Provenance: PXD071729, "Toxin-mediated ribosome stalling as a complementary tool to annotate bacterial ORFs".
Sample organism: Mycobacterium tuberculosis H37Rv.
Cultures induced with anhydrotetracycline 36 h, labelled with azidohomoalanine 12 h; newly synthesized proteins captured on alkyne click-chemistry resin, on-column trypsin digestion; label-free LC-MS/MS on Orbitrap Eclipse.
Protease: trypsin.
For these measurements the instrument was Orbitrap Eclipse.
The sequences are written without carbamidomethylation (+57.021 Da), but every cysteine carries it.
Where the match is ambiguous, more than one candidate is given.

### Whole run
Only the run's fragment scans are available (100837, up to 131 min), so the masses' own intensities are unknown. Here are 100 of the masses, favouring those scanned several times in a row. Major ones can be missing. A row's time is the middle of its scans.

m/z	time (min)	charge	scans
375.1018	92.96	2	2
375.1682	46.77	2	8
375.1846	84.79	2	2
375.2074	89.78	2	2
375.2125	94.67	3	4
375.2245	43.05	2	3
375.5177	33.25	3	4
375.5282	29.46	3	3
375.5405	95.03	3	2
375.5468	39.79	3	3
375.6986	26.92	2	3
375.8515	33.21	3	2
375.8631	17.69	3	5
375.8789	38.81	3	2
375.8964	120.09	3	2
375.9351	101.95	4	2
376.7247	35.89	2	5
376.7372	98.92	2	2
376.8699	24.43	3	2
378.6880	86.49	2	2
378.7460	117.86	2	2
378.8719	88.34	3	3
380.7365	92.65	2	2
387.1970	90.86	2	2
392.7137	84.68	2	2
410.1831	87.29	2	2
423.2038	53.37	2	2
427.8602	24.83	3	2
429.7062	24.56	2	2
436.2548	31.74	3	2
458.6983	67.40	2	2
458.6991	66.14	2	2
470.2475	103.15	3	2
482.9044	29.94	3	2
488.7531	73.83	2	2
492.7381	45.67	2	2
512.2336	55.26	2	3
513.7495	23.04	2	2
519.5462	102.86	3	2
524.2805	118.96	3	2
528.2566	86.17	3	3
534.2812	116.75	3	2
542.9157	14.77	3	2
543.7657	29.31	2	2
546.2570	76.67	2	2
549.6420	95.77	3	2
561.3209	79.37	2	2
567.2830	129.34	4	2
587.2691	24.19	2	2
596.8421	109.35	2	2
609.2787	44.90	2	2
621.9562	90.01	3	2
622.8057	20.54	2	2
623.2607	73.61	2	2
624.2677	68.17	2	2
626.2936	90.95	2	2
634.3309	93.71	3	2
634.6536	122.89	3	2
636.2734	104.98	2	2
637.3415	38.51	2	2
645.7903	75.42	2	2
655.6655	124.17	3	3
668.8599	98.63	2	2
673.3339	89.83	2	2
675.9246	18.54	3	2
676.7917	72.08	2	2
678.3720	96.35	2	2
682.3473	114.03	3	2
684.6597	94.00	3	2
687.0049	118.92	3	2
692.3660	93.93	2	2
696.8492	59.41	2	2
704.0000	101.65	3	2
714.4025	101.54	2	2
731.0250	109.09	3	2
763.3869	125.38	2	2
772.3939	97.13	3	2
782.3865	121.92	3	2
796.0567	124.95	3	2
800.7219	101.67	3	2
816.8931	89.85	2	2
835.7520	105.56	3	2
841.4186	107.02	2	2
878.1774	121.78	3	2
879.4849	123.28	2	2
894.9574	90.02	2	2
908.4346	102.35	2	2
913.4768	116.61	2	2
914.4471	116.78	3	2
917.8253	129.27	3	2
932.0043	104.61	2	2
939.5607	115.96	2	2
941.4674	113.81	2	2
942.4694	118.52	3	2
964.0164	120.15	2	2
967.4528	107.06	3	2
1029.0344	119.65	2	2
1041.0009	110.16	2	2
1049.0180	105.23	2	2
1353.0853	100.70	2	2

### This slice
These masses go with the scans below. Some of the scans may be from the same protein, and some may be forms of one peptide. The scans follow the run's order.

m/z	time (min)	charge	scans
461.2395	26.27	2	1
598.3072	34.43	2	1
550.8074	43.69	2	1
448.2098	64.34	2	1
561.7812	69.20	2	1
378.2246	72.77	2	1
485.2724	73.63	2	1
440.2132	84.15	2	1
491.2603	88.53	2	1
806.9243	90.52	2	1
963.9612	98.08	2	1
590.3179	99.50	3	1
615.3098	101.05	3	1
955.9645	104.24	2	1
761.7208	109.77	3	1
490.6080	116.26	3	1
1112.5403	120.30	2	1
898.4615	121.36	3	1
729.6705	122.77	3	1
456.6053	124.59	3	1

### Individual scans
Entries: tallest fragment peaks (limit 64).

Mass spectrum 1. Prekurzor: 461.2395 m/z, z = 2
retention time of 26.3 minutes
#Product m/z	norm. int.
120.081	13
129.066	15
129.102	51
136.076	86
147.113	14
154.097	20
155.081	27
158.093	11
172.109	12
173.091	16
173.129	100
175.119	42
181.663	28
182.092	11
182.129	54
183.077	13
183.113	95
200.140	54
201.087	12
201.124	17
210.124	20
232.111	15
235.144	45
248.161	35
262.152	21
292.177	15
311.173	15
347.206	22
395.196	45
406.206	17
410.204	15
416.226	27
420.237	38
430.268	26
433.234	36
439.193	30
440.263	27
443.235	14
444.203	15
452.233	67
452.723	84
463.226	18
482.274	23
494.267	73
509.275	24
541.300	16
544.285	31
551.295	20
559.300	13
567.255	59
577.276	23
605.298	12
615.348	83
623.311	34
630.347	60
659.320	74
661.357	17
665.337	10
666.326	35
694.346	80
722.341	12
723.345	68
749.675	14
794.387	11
Matches:
1. QVAEVM(+15.99)TK 0.99
Peak identities: 129.10 y1-H2O | 147.11 y1 | 200.14 a2 | 210.12 b2-H2O | 248.16 y2 | 395.20 y3 | 410.20 b4-H2O | 430.27 y4-CH4SO | 452.23 precursor-H2O^2 | 452.72 precursor-NH3^2 | 494.27 y4 | 509.28 b5-H2O | 605.30 y5-H2O | 623.31 y5 | 630.35 y6-CH4SO | 694.35 y6

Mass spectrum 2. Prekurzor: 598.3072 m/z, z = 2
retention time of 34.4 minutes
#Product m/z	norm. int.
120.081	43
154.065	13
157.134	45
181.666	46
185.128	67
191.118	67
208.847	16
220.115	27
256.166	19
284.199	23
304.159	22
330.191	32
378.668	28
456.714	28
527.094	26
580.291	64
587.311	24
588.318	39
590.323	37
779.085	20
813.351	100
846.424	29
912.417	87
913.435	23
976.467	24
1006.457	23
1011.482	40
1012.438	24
Matches:
1. ALVVGHADEER 0.99
Peak identities: 157.13 a2 | 185.13 b2 | 256.17 internal VVG | 284.20 b3 | 304.16 y2 | 378.67 y6^2 | 456.71 y8^2 | 813.35 y7 | 912.42 y8 | 1011.48 y9

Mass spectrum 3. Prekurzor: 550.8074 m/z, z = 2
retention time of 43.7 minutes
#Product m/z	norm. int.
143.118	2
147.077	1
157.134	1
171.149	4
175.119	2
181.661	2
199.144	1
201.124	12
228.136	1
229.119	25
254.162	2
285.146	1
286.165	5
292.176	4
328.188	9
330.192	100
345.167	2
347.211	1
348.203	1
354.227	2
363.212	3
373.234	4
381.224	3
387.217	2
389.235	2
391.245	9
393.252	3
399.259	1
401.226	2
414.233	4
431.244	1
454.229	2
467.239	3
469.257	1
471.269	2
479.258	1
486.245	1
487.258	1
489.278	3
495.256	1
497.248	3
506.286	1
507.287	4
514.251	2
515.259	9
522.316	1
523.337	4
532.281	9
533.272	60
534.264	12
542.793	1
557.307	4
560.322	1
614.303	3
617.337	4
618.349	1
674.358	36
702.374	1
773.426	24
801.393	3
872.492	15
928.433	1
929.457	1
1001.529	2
Matches:
1. VEVVGGNVATR 0.99
Peak identities: 175.12 y1 | 201.12 a2 | 229.12 b2 | 328.19 b3 | 387.22 y8^2 | 560.32 y5 | 617.34 y6 | 674.36 y7 | 773.43 y8 | 872.49 y9 | 1001.53 y10

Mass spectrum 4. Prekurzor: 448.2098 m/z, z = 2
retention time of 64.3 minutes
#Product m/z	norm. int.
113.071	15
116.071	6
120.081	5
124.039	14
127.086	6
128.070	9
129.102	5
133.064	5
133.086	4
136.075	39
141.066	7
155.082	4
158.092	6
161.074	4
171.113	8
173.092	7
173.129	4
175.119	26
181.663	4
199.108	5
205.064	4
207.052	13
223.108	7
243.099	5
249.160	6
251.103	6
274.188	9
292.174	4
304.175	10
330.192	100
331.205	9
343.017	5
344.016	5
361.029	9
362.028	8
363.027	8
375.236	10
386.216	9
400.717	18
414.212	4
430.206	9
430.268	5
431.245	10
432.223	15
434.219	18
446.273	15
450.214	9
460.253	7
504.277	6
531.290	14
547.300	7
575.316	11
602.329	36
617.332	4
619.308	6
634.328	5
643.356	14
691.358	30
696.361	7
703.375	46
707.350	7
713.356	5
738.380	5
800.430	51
Matches:
1. GM(+15.99)GSLGAMR 0.90
Peak identities: 141.07 b2-CH4SO | 158.09 y1-NH3 | 175.12 y1 | 205.06 b2 | 434.22 y4 | 547.30 y5 | 634.33 y6 | 691.36 y7

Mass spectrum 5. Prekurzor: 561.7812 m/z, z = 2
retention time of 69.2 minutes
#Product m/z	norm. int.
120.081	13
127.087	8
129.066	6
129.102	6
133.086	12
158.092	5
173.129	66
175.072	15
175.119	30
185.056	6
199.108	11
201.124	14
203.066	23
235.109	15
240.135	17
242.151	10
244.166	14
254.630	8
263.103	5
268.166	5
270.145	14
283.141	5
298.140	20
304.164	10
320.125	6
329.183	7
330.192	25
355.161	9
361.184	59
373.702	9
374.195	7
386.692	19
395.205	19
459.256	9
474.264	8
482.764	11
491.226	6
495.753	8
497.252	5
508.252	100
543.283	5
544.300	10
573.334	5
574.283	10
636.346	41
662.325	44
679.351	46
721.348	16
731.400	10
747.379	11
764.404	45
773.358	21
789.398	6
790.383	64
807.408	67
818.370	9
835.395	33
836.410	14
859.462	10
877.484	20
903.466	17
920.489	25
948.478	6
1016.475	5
Matches: no peptide assigned

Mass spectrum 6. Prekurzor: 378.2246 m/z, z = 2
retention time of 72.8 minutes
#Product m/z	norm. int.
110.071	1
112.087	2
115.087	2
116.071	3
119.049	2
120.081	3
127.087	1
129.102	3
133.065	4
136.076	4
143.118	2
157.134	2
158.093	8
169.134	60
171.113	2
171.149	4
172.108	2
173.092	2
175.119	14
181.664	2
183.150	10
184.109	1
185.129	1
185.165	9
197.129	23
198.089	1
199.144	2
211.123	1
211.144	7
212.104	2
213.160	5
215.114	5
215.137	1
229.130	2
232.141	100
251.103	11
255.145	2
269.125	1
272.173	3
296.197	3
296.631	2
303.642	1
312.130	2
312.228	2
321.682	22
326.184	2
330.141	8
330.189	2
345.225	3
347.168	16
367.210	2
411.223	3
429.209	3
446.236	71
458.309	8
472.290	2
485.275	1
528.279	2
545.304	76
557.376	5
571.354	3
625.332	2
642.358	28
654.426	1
Matches:
1. LPVVDGR 0.99
Peak identities: 112.09 Imm-R-NH3 | 158.09 y1-NH3 | 169.13 internal PV-CO | 171.15 internal VV-CO | 175.12 y1 | 183.15 a2 | 197.13 internal PV | 199.14 internal VV | 211.14 b2 | 215.11 y2-NH3 | 232.14 y2 | 296.20 internal PVV | 321.68 y6^2 | 330.14 y3-NH3 | 347.17 y3 | 411.22 internal PVVD | 429.21 y4-NH3 | 446.24 y4 | 528.28 y5-NH3 | 545.30 y5 | 625.33 y6-NH3 | 642.36 y6

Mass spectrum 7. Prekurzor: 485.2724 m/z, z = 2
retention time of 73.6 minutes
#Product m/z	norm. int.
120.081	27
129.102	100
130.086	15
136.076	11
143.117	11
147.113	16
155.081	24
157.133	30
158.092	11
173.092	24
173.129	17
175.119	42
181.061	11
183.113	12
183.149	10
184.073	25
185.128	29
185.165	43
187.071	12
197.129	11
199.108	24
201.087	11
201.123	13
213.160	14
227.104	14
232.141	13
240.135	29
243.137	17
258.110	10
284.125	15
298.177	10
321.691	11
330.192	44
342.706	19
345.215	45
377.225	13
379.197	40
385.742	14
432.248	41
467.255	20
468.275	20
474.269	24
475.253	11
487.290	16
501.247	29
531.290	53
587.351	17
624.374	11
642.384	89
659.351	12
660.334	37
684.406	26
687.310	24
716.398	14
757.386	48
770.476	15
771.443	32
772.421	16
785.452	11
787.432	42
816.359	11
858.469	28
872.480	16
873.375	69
Matches:
1. LVPEGIEGR 0.99
Peak identities: 158.09 y1-NH3 | 175.12 y1 | 185.17 a2 | 213.16 b2 | 232.14 y2 | 284.13 internal PEG | 379.20 y7^2 | 474.27 y4 | 531.29 y5 | 660.33 y6 | 757.39 y7
Further peaks fit a co-eluting peptide: AEKPISPTK, 2+, precursor 485.78. Ions: 147.11 y1 | 201.09 b2 | 345.22 y3 | 432.25 y4 | 642.38 y6 | 770.48 y7

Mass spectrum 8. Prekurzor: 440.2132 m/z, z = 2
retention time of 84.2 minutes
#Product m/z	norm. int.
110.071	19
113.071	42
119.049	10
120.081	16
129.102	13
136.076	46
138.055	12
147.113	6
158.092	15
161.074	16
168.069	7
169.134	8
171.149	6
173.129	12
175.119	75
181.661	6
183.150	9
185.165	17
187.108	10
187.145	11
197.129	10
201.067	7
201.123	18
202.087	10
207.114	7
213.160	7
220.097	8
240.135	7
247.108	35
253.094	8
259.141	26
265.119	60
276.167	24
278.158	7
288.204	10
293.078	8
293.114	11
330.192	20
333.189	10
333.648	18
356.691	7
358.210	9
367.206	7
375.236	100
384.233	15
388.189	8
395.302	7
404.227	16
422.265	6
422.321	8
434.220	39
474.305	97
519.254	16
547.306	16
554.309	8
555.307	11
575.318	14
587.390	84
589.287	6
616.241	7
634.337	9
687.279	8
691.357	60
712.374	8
Compared with scan 4, this peptide measures about 15.99 Da lighter. Shared peaks include that scan's y1, y4, y5, y6 and y7.
Matches:
1. GMGSLGAMR 0.99
Peak identities: 158.09 y1-NH3 | 161.07 a2 | 175.12 y1 | 434.22 y4 | 547.31 y5 | 634.34 y6 | 691.36 y7

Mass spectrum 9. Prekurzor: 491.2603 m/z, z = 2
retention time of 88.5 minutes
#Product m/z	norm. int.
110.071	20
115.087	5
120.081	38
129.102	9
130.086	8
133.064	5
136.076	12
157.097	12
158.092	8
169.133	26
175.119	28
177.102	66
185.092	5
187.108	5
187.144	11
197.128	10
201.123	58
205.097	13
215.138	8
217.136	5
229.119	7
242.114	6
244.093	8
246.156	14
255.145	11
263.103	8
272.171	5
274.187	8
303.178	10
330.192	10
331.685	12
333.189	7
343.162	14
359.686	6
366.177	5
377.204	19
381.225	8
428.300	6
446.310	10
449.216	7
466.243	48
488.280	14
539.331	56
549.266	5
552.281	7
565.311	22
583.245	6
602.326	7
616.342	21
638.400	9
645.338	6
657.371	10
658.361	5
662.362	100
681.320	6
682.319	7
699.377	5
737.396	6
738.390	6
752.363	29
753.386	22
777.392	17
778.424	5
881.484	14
Matches:
1. DIHQLEAR 0.99
Peak identities: 110.07 Imm-H | 158.09 y1-NH3 | 175.12 y1 | 201.12 a2 | 229.12 b2 | 246.16 y2 | 366.18 b3 | 377.20 y6^2 | 488.28 y4 | 616.34 y5

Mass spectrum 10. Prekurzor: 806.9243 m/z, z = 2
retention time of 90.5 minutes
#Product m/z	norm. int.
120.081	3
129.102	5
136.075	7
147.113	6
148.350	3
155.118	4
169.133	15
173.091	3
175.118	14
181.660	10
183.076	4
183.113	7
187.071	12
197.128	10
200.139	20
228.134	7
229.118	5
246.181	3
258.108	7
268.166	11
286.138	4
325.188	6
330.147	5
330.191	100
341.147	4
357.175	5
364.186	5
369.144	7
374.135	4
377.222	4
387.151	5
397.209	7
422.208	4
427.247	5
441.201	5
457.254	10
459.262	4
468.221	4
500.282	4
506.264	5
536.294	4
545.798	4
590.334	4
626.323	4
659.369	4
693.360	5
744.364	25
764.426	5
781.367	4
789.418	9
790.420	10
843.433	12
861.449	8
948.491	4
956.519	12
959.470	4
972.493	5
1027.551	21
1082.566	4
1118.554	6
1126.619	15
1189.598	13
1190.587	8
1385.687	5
Matches:
1. NLPVAEQAGQVEMVK 0.99
Peak identities: 129.10 y1-H2O | 147.11 y1 | 200.14 a2 | 228.13 b2 | 246.18 y2 | 268.17 internal PVA | 325.19 b3 | 357.18 internal QVE | 377.22 y3 | 397.21 internal PVAE | 506.26 y4 | 693.36 y13^2 | 790.42 y7 | 843.43 y8-H2O | 861.45 y8 | 1118.55 y10 | 1189.60 y11

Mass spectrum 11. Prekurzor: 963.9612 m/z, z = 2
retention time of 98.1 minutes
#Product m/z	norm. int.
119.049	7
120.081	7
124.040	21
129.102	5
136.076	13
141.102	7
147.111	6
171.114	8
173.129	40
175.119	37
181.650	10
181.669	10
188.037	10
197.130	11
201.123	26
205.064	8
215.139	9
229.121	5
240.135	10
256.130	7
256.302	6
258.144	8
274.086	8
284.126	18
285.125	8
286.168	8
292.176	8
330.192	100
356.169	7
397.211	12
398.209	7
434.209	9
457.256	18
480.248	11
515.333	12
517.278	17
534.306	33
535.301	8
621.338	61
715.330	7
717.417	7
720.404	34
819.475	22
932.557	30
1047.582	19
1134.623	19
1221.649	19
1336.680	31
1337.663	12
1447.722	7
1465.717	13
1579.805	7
Matches:
1. GM(+15.99)SGLEDSSDLVVSPYVR 0.99
Peak identities: 136.08 Imm-Y | 171.11 internal GL | 175.12 y1 | 201.12 internal DL-CO | 205.06 b2 | 229.12 internal DL | 240.14 internal SGL-H2O | 258.14 internal SGL | 274.09 b3-H2O | 517.28 y4-NH3 | 534.31 y4 | 621.34 y5 | 720.40 y6 | 819.48 y7 | 932.56 y8 | 1047.58 y9 | 1134.62 y10 | 1221.65 y11 | 1336.68 y12 | 1447.72 y13-H2O | 1465.72 y13

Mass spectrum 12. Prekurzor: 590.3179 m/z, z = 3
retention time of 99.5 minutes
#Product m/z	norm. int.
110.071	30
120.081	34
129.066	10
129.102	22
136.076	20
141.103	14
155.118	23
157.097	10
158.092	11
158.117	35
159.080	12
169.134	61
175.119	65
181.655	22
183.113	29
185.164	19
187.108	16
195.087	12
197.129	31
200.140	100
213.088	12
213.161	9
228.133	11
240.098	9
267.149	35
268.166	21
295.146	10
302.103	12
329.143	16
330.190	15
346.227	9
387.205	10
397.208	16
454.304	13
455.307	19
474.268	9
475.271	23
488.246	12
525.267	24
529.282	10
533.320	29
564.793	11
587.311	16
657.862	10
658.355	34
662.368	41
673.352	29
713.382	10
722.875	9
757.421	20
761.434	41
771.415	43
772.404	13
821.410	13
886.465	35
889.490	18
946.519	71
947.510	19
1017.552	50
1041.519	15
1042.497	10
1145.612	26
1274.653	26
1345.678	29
Compared with scan 10, the neutral mass is about 156.10 Da heavier. Recurring here: scan 10's b2. Shifted by that mass: that scan's y3 to 533.32 (y4 here), y4 to 662.37 (y5 here), y7 to 946.52 (y8 here), y8 to 1017.55 (y9 here), y10 to 1274.65 (y11 here).
Matches:
1. NLPVAEQAGQVEMVKR 0.99
Peak identities: 129.07 internal AG | 158.09 y1-NH3 | 169.13 internal PV-CO | 175.12 y1 | 197.13 internal PV | 200.14 a2 | 228.13 b2 | 268.17 internal PVA | 329.14 internal AEQ | 397.21 internal PVAE | 525.27 internal PVAEQ | 533.32 y4 | 564.79 y10-NH3^2 | 662.37 y5 | 673.35 y12^2 | 722.88 y13^2 | 761.43 y6 | 771.42 y14^2 | 889.49 y7 | 946.52 y8 | 1017.55 y9 | 1145.61 y10 | 1274.65 y11 | 1345.68 y12
Further peaks fit a co-eluting peptide: FFEVAVTPDR, 2+, precursor 590.80. Ions: 295.15 b2 | 488.25 y4 | 587.31 y5 | 658.36 y6 | 757.42 y7 | 886.47 y8

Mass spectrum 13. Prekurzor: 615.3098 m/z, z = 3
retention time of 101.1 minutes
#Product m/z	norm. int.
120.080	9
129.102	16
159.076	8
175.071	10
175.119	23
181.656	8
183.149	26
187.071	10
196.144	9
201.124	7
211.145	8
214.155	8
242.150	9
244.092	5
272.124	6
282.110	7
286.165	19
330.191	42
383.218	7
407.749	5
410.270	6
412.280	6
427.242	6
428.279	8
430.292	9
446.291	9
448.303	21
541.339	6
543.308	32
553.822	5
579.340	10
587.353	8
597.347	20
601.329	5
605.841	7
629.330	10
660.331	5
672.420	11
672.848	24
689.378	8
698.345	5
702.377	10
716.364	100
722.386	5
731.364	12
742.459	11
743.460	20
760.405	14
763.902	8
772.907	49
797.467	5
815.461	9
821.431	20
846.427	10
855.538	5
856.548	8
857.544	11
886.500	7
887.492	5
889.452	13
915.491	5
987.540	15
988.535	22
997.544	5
Matches:
1. DSPLSSGDAAELEQLRR 0.99
Peak identities: 175.07 a2 | 175.12 y1 | 244.09 internal GDA | 272.12 a3 | 282.11 b3-H2O | 407.75 y6^2 | 543.31 y9^2 | 629.33 y11^2 | 672.85 y12^2 | 716.36 y13^2 | 763.90 y14-H2O^2 | 772.91 y14^2 | 797.47 y6-NH3 | 821.43 y15^2 | 997.54 y8-NH3

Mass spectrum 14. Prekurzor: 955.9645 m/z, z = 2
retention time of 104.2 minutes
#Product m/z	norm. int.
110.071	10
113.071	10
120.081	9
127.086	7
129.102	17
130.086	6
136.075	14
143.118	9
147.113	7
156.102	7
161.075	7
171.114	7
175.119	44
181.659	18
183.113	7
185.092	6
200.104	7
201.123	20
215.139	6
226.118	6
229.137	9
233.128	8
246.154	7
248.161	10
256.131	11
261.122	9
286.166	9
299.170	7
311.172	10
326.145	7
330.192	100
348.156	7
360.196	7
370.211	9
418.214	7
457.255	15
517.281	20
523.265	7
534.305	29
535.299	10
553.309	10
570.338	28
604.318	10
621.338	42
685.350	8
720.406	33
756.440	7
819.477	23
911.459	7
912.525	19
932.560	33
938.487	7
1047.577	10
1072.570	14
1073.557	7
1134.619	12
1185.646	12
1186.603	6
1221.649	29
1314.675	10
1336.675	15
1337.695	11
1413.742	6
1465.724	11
Compared with scan 11, this peptide measures about 15.99 Da lighter. Shared peaks include that scan's y6, y7, y8, y9, y10, y11, y12 and y13.
Matches:
1. GMSGLEDSSDLVVSPYVR 0.99
Peak identities: 136.08 Imm-Y | 161.08 a2 | 175.12 y1 | 348.16 internal SPY | 517.28 y4-NH3 | 534.31 y4 | 604.32 y5-NH3 | 621.34 y5 | 720.41 y6 | 819.48 y7 | 932.56 y8 | 1047.58 y9 | 1134.62 y10 | 1221.65 y11 | 1336.68 y12 | 1465.72 y13
Further peaks fit a co-eluting peptide: GAALGQVELCGVSVPLNAR, 2+, precursor 956.01. Ions: 200.10 b3 | 370.21 b5 | 570.34 y5 | 756.44 y7 | 912.53 y9 | 1185.65 y11

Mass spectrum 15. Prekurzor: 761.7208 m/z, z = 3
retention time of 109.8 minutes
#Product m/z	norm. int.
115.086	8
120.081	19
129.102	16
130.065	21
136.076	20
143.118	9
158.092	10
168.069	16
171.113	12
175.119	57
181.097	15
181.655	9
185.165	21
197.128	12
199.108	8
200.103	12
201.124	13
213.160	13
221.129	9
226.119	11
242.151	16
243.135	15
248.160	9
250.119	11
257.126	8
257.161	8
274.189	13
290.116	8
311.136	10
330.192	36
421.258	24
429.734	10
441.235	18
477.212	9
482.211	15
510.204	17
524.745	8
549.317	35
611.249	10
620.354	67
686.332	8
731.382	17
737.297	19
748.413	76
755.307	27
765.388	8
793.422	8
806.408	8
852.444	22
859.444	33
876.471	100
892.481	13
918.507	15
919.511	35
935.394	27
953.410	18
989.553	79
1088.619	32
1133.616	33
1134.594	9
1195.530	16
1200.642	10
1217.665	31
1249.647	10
Matches:
1. AAM(+15.99)GYTGSPTIEVLQQAQFVR 0.99
Peak identities: 115.09 a2 | 120.08 Imm-F | 136.08 Imm-Y | 158.09 y1-NH3 | 171.11 internal PT-CO | 175.12 y1 | 181.10 internal PT-H2O | 185.17 internal VL-CO | 199.11 internal PT | 200.10 internal QA | 213.16 internal VL | 226.12 b3-CH4SO | 242.15 internal LQ | 243.14 internal IE | 257.13 internal QQ | 257.16 y2-NH3 | 274.19 y2 | 290.12 b3 | 421.26 y3 | 441.24 internal PTIE | 482.21 a5 | 510.20 b5 | 549.32 y4 | 611.25 b6 | 620.35 y5 | 731.38 y6-NH3 | 737.30 b8-H2O | 748.41 y6 | 755.31 b8 | 859.44 y7-NH3 | 876.47 y7 | 935.39 b10-H2O | 953.41 b10 | 989.55 y8 | 1088.62 y9 | 1195.53 b12 | 1200.64 y10-NH3 | 1217.67 y10

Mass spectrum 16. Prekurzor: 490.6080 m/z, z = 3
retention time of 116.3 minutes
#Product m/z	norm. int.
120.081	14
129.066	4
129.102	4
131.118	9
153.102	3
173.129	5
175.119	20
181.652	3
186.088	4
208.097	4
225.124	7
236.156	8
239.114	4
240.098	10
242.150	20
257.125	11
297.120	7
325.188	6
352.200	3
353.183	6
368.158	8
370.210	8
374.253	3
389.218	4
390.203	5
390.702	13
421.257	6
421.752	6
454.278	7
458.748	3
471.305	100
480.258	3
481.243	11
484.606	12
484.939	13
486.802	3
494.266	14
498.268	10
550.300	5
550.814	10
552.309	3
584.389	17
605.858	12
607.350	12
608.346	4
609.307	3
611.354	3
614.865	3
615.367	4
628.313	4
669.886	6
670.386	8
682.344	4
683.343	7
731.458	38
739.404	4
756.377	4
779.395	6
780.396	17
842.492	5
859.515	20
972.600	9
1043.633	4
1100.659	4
Matches:
1. QQLLALREEVDR 0.99
Peak identities: 175.12 y1 | 239.11 b2-H2O | 240.10 b2-NH3 | 257.13 b2 | 352.20 b3-H2O | 353.18 b3-NH3 | 370.21 b3 | 389.22 y3 | 458.75 y7^2 | 484.61 precursor-H2O^3 | 484.94 precursor-NH3^3 | 494.27 y8^2 | 550.81 y9^2 | 607.35 y10^2
Further peaks fit a co-eluting peptide: IQQGALQFIPAKR, 3+, precursor 490.62. Ions: 242.15 b2 | 374.25 y3 | 471.31 y4 | 498.27 b5 | 584.39 y5 | 611.35 b6 | 731.46 y6 | 859.52 y7 | 972.60 y8 | 1043.63 y9 | 1100.66 y10

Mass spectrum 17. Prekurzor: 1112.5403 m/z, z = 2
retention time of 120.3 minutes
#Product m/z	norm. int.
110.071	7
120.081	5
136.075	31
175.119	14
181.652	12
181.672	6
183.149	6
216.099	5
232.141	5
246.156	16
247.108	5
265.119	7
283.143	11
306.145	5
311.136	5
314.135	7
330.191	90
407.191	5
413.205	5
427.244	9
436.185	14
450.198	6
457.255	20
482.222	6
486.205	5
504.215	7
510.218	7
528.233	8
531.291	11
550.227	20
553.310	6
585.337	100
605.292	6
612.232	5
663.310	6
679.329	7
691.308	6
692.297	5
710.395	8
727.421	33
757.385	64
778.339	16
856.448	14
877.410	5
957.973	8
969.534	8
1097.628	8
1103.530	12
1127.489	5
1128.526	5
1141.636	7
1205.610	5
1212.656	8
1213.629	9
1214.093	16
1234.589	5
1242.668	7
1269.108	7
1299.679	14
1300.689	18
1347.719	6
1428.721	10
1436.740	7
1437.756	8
Compared with scan 7, the neutral mass is about 1254.54 Da heavier. Recurring here: that scan's y1, y2, y5 and y7.
Matches:
1. YFADDALSEDKLVPEGIEGR 0.98
Peak identities: 120.08 Imm-F | 136.08 Imm-Y | 175.12 y1 | 232.14 y2 | 283.14 a2 | 311.14 b2 | 531.29 y5 | 612.23 b5 | 757.39 y7 | 778.34 b7-H2O | 856.45 y8 | 969.53 y9 | 1097.63 y10 | 1103.53 precursor-H2O^2 | 1212.66 y11 | 1428.72 y13

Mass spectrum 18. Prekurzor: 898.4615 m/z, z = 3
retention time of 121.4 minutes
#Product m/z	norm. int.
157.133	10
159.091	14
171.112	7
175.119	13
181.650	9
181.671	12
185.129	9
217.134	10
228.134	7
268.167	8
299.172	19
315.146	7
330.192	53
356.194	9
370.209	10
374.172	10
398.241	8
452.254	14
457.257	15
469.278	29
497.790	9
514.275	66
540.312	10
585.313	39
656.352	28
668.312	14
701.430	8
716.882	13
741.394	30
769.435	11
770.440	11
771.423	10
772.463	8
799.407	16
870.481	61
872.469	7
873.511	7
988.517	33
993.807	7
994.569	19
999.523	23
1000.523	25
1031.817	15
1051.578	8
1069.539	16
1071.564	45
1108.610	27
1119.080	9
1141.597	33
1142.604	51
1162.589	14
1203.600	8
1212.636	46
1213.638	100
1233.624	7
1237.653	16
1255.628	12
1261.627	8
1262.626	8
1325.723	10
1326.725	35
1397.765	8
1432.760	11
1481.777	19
Matches:
1. ALGQSVCPILAEPGGSFNTAVASVVAR plus a sodium ion in place of a proton (+21.982 Da), site not determined 0.40
Peak identities: 157.13 a2 | 175.12 y1 | 185.13 b2 | 370.21 b4 | 701.43 y7 | 716.88 y15^2 | 772.46 y8 | 873.51 y9 | 1069.54 y21^2 | 1119.08 y22^2 | 1162.59 y23^2 | 1233.62 a12 | 1261.63 b12 | 1262.63 b12 iso1 | 1432.76 y15

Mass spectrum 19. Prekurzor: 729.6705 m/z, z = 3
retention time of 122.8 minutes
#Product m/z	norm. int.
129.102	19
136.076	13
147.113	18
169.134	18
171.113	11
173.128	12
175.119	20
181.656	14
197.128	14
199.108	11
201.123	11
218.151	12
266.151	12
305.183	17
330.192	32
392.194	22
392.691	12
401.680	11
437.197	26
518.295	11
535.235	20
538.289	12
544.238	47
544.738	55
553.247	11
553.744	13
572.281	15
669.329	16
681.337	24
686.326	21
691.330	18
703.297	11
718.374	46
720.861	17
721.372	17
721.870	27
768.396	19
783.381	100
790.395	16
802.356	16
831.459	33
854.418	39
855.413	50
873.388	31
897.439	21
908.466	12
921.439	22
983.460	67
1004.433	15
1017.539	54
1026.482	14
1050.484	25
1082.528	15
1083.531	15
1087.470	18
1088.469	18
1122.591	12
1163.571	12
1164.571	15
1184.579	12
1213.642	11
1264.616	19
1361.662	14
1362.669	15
Matches:
1. ESHPHDVAMTVEAPNYYAR 0.99
Peak identities: 136.08 Imm-Y | 175.12 y1 | 392.19 y6^2 | 401.68 b7^2 | 437.20 b8^2 | 544.24 b10-H2O^2 | 544.74 b10-H2O^2 iso1 | 553.25 b10^2 | 553.74 b10^2 iso1 | 572.28 y4 | 686.33 y5 | 783.38 y6 | 802.36 b7 | 854.42 y7 | 873.39 b8 | 983.46 y8 | 1004.43 b9 | 1082.53 y9 | 1083.53 y9 iso1 | 1087.47 b10-H2O | 1088.47 b10-H2O iso1

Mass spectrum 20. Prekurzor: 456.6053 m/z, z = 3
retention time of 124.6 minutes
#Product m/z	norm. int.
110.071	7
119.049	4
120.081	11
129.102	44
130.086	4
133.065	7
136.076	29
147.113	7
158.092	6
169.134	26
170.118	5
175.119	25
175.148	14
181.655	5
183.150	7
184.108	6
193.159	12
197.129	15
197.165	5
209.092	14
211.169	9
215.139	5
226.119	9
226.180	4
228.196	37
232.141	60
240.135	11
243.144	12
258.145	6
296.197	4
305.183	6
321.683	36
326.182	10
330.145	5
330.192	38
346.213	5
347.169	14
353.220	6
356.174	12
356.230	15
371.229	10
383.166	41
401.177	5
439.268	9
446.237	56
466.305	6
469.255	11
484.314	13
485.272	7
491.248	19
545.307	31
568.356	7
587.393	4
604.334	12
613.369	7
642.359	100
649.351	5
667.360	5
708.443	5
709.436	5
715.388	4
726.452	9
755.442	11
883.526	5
Against scan 6, the neutral mass is about 612.36 Da heavier. The peaks in common include that scan's y1, y2, y3, y4, y5, y6 and y6^2.
Matches:
1. NKIEKLPVVDGR 0.98
Peak identities: 158.09 y1-NH3 | 169.13 internal PV-CO | 175.12 y1 | 197.13 internal PV | 226.12 b2-NH3 | 232.14 y2 | 240.14 internal EK-H2O | 243.14 b2 | 258.15 internal EK | 296.20 internal PVV | 321.68 y6^2 | 330.15 y3-NH3 | 347.17 y3 | 353.22 internal KIE-H2O | 356.23 b3 | 371.23 internal KIE | 446.24 y4 | 484.31 internal IEKL | 485.27 b4 | 545.31 y5 | 613.37 b5 | 642.36 y6 | 708.44 b6-H2O | 726.45 b6 | 755.44 y7

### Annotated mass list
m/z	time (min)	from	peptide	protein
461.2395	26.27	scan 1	QVAEVM(+15.99)TK	guaB
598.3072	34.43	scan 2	ALVVGHADEER	mpa
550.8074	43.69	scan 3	VEVVGGNVATR	guaB
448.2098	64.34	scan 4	GM(+15.99)GSLGAMR	guaB
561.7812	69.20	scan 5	not assigned	-
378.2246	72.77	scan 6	LPVVDGR	guaB
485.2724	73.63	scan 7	LVPEGIEGR	guaB
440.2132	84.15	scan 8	GMGSLGAMR	guaB
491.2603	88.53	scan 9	DIHQLEAR	mpa
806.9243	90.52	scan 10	NLPVAEQAGQVEMVK	guaB
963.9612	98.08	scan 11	GM(+15.99)SGLEDSSDLVVSPYVR	guaB
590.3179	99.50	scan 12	NLPVAEQAGQVEMVKR	guaB
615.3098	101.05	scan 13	DSPLSSGDAAELEQLRR	mpa
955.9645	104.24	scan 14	GMSGLEDSSDLVVSPYVR	guaB
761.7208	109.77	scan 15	AAM(+15.99)GYTGSPTIEVLQQAQFVR	guaB
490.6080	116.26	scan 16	QQLLALREEVDR	mpa
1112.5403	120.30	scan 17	YFADDALSEDKLVPEGIEGR	guaB
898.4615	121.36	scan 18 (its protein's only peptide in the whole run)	ALGQSVCPILAEPGGSFNTAVASVVAR and a sodium ion in place of a proton (+21.982 Da), position not fixed by the fragments (only a guess)	DUF732 domain-containing protein (O50383), if the peptide is right (rests on one peptide)
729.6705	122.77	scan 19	ESHPHDVAMTVEAPNYYAR	guaB
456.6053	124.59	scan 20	NKIEKLPVVDGR	guaB

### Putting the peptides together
- Scans 1, 3, 4, 6, 7, 8, 10, 11, 12, 14, 15, 17, 19 and 20: 12 peptides of Inosine-5'-monophosphate dehydrogenase (guaB, P9WKI7). These scans cover residues 4-21, 109-124, 184-191, 213-224, 307-317, 423-431, 444-463, 483-503 and 511-529 of its 529 residues.
- Scans 2, 9, 13 and 16: 4 peptides of Proteasome-associated ATPase (mpa, P9WQN5). These scans cover residues 15-31, 55-62, 82-93 and 174-184 of its 609 residues.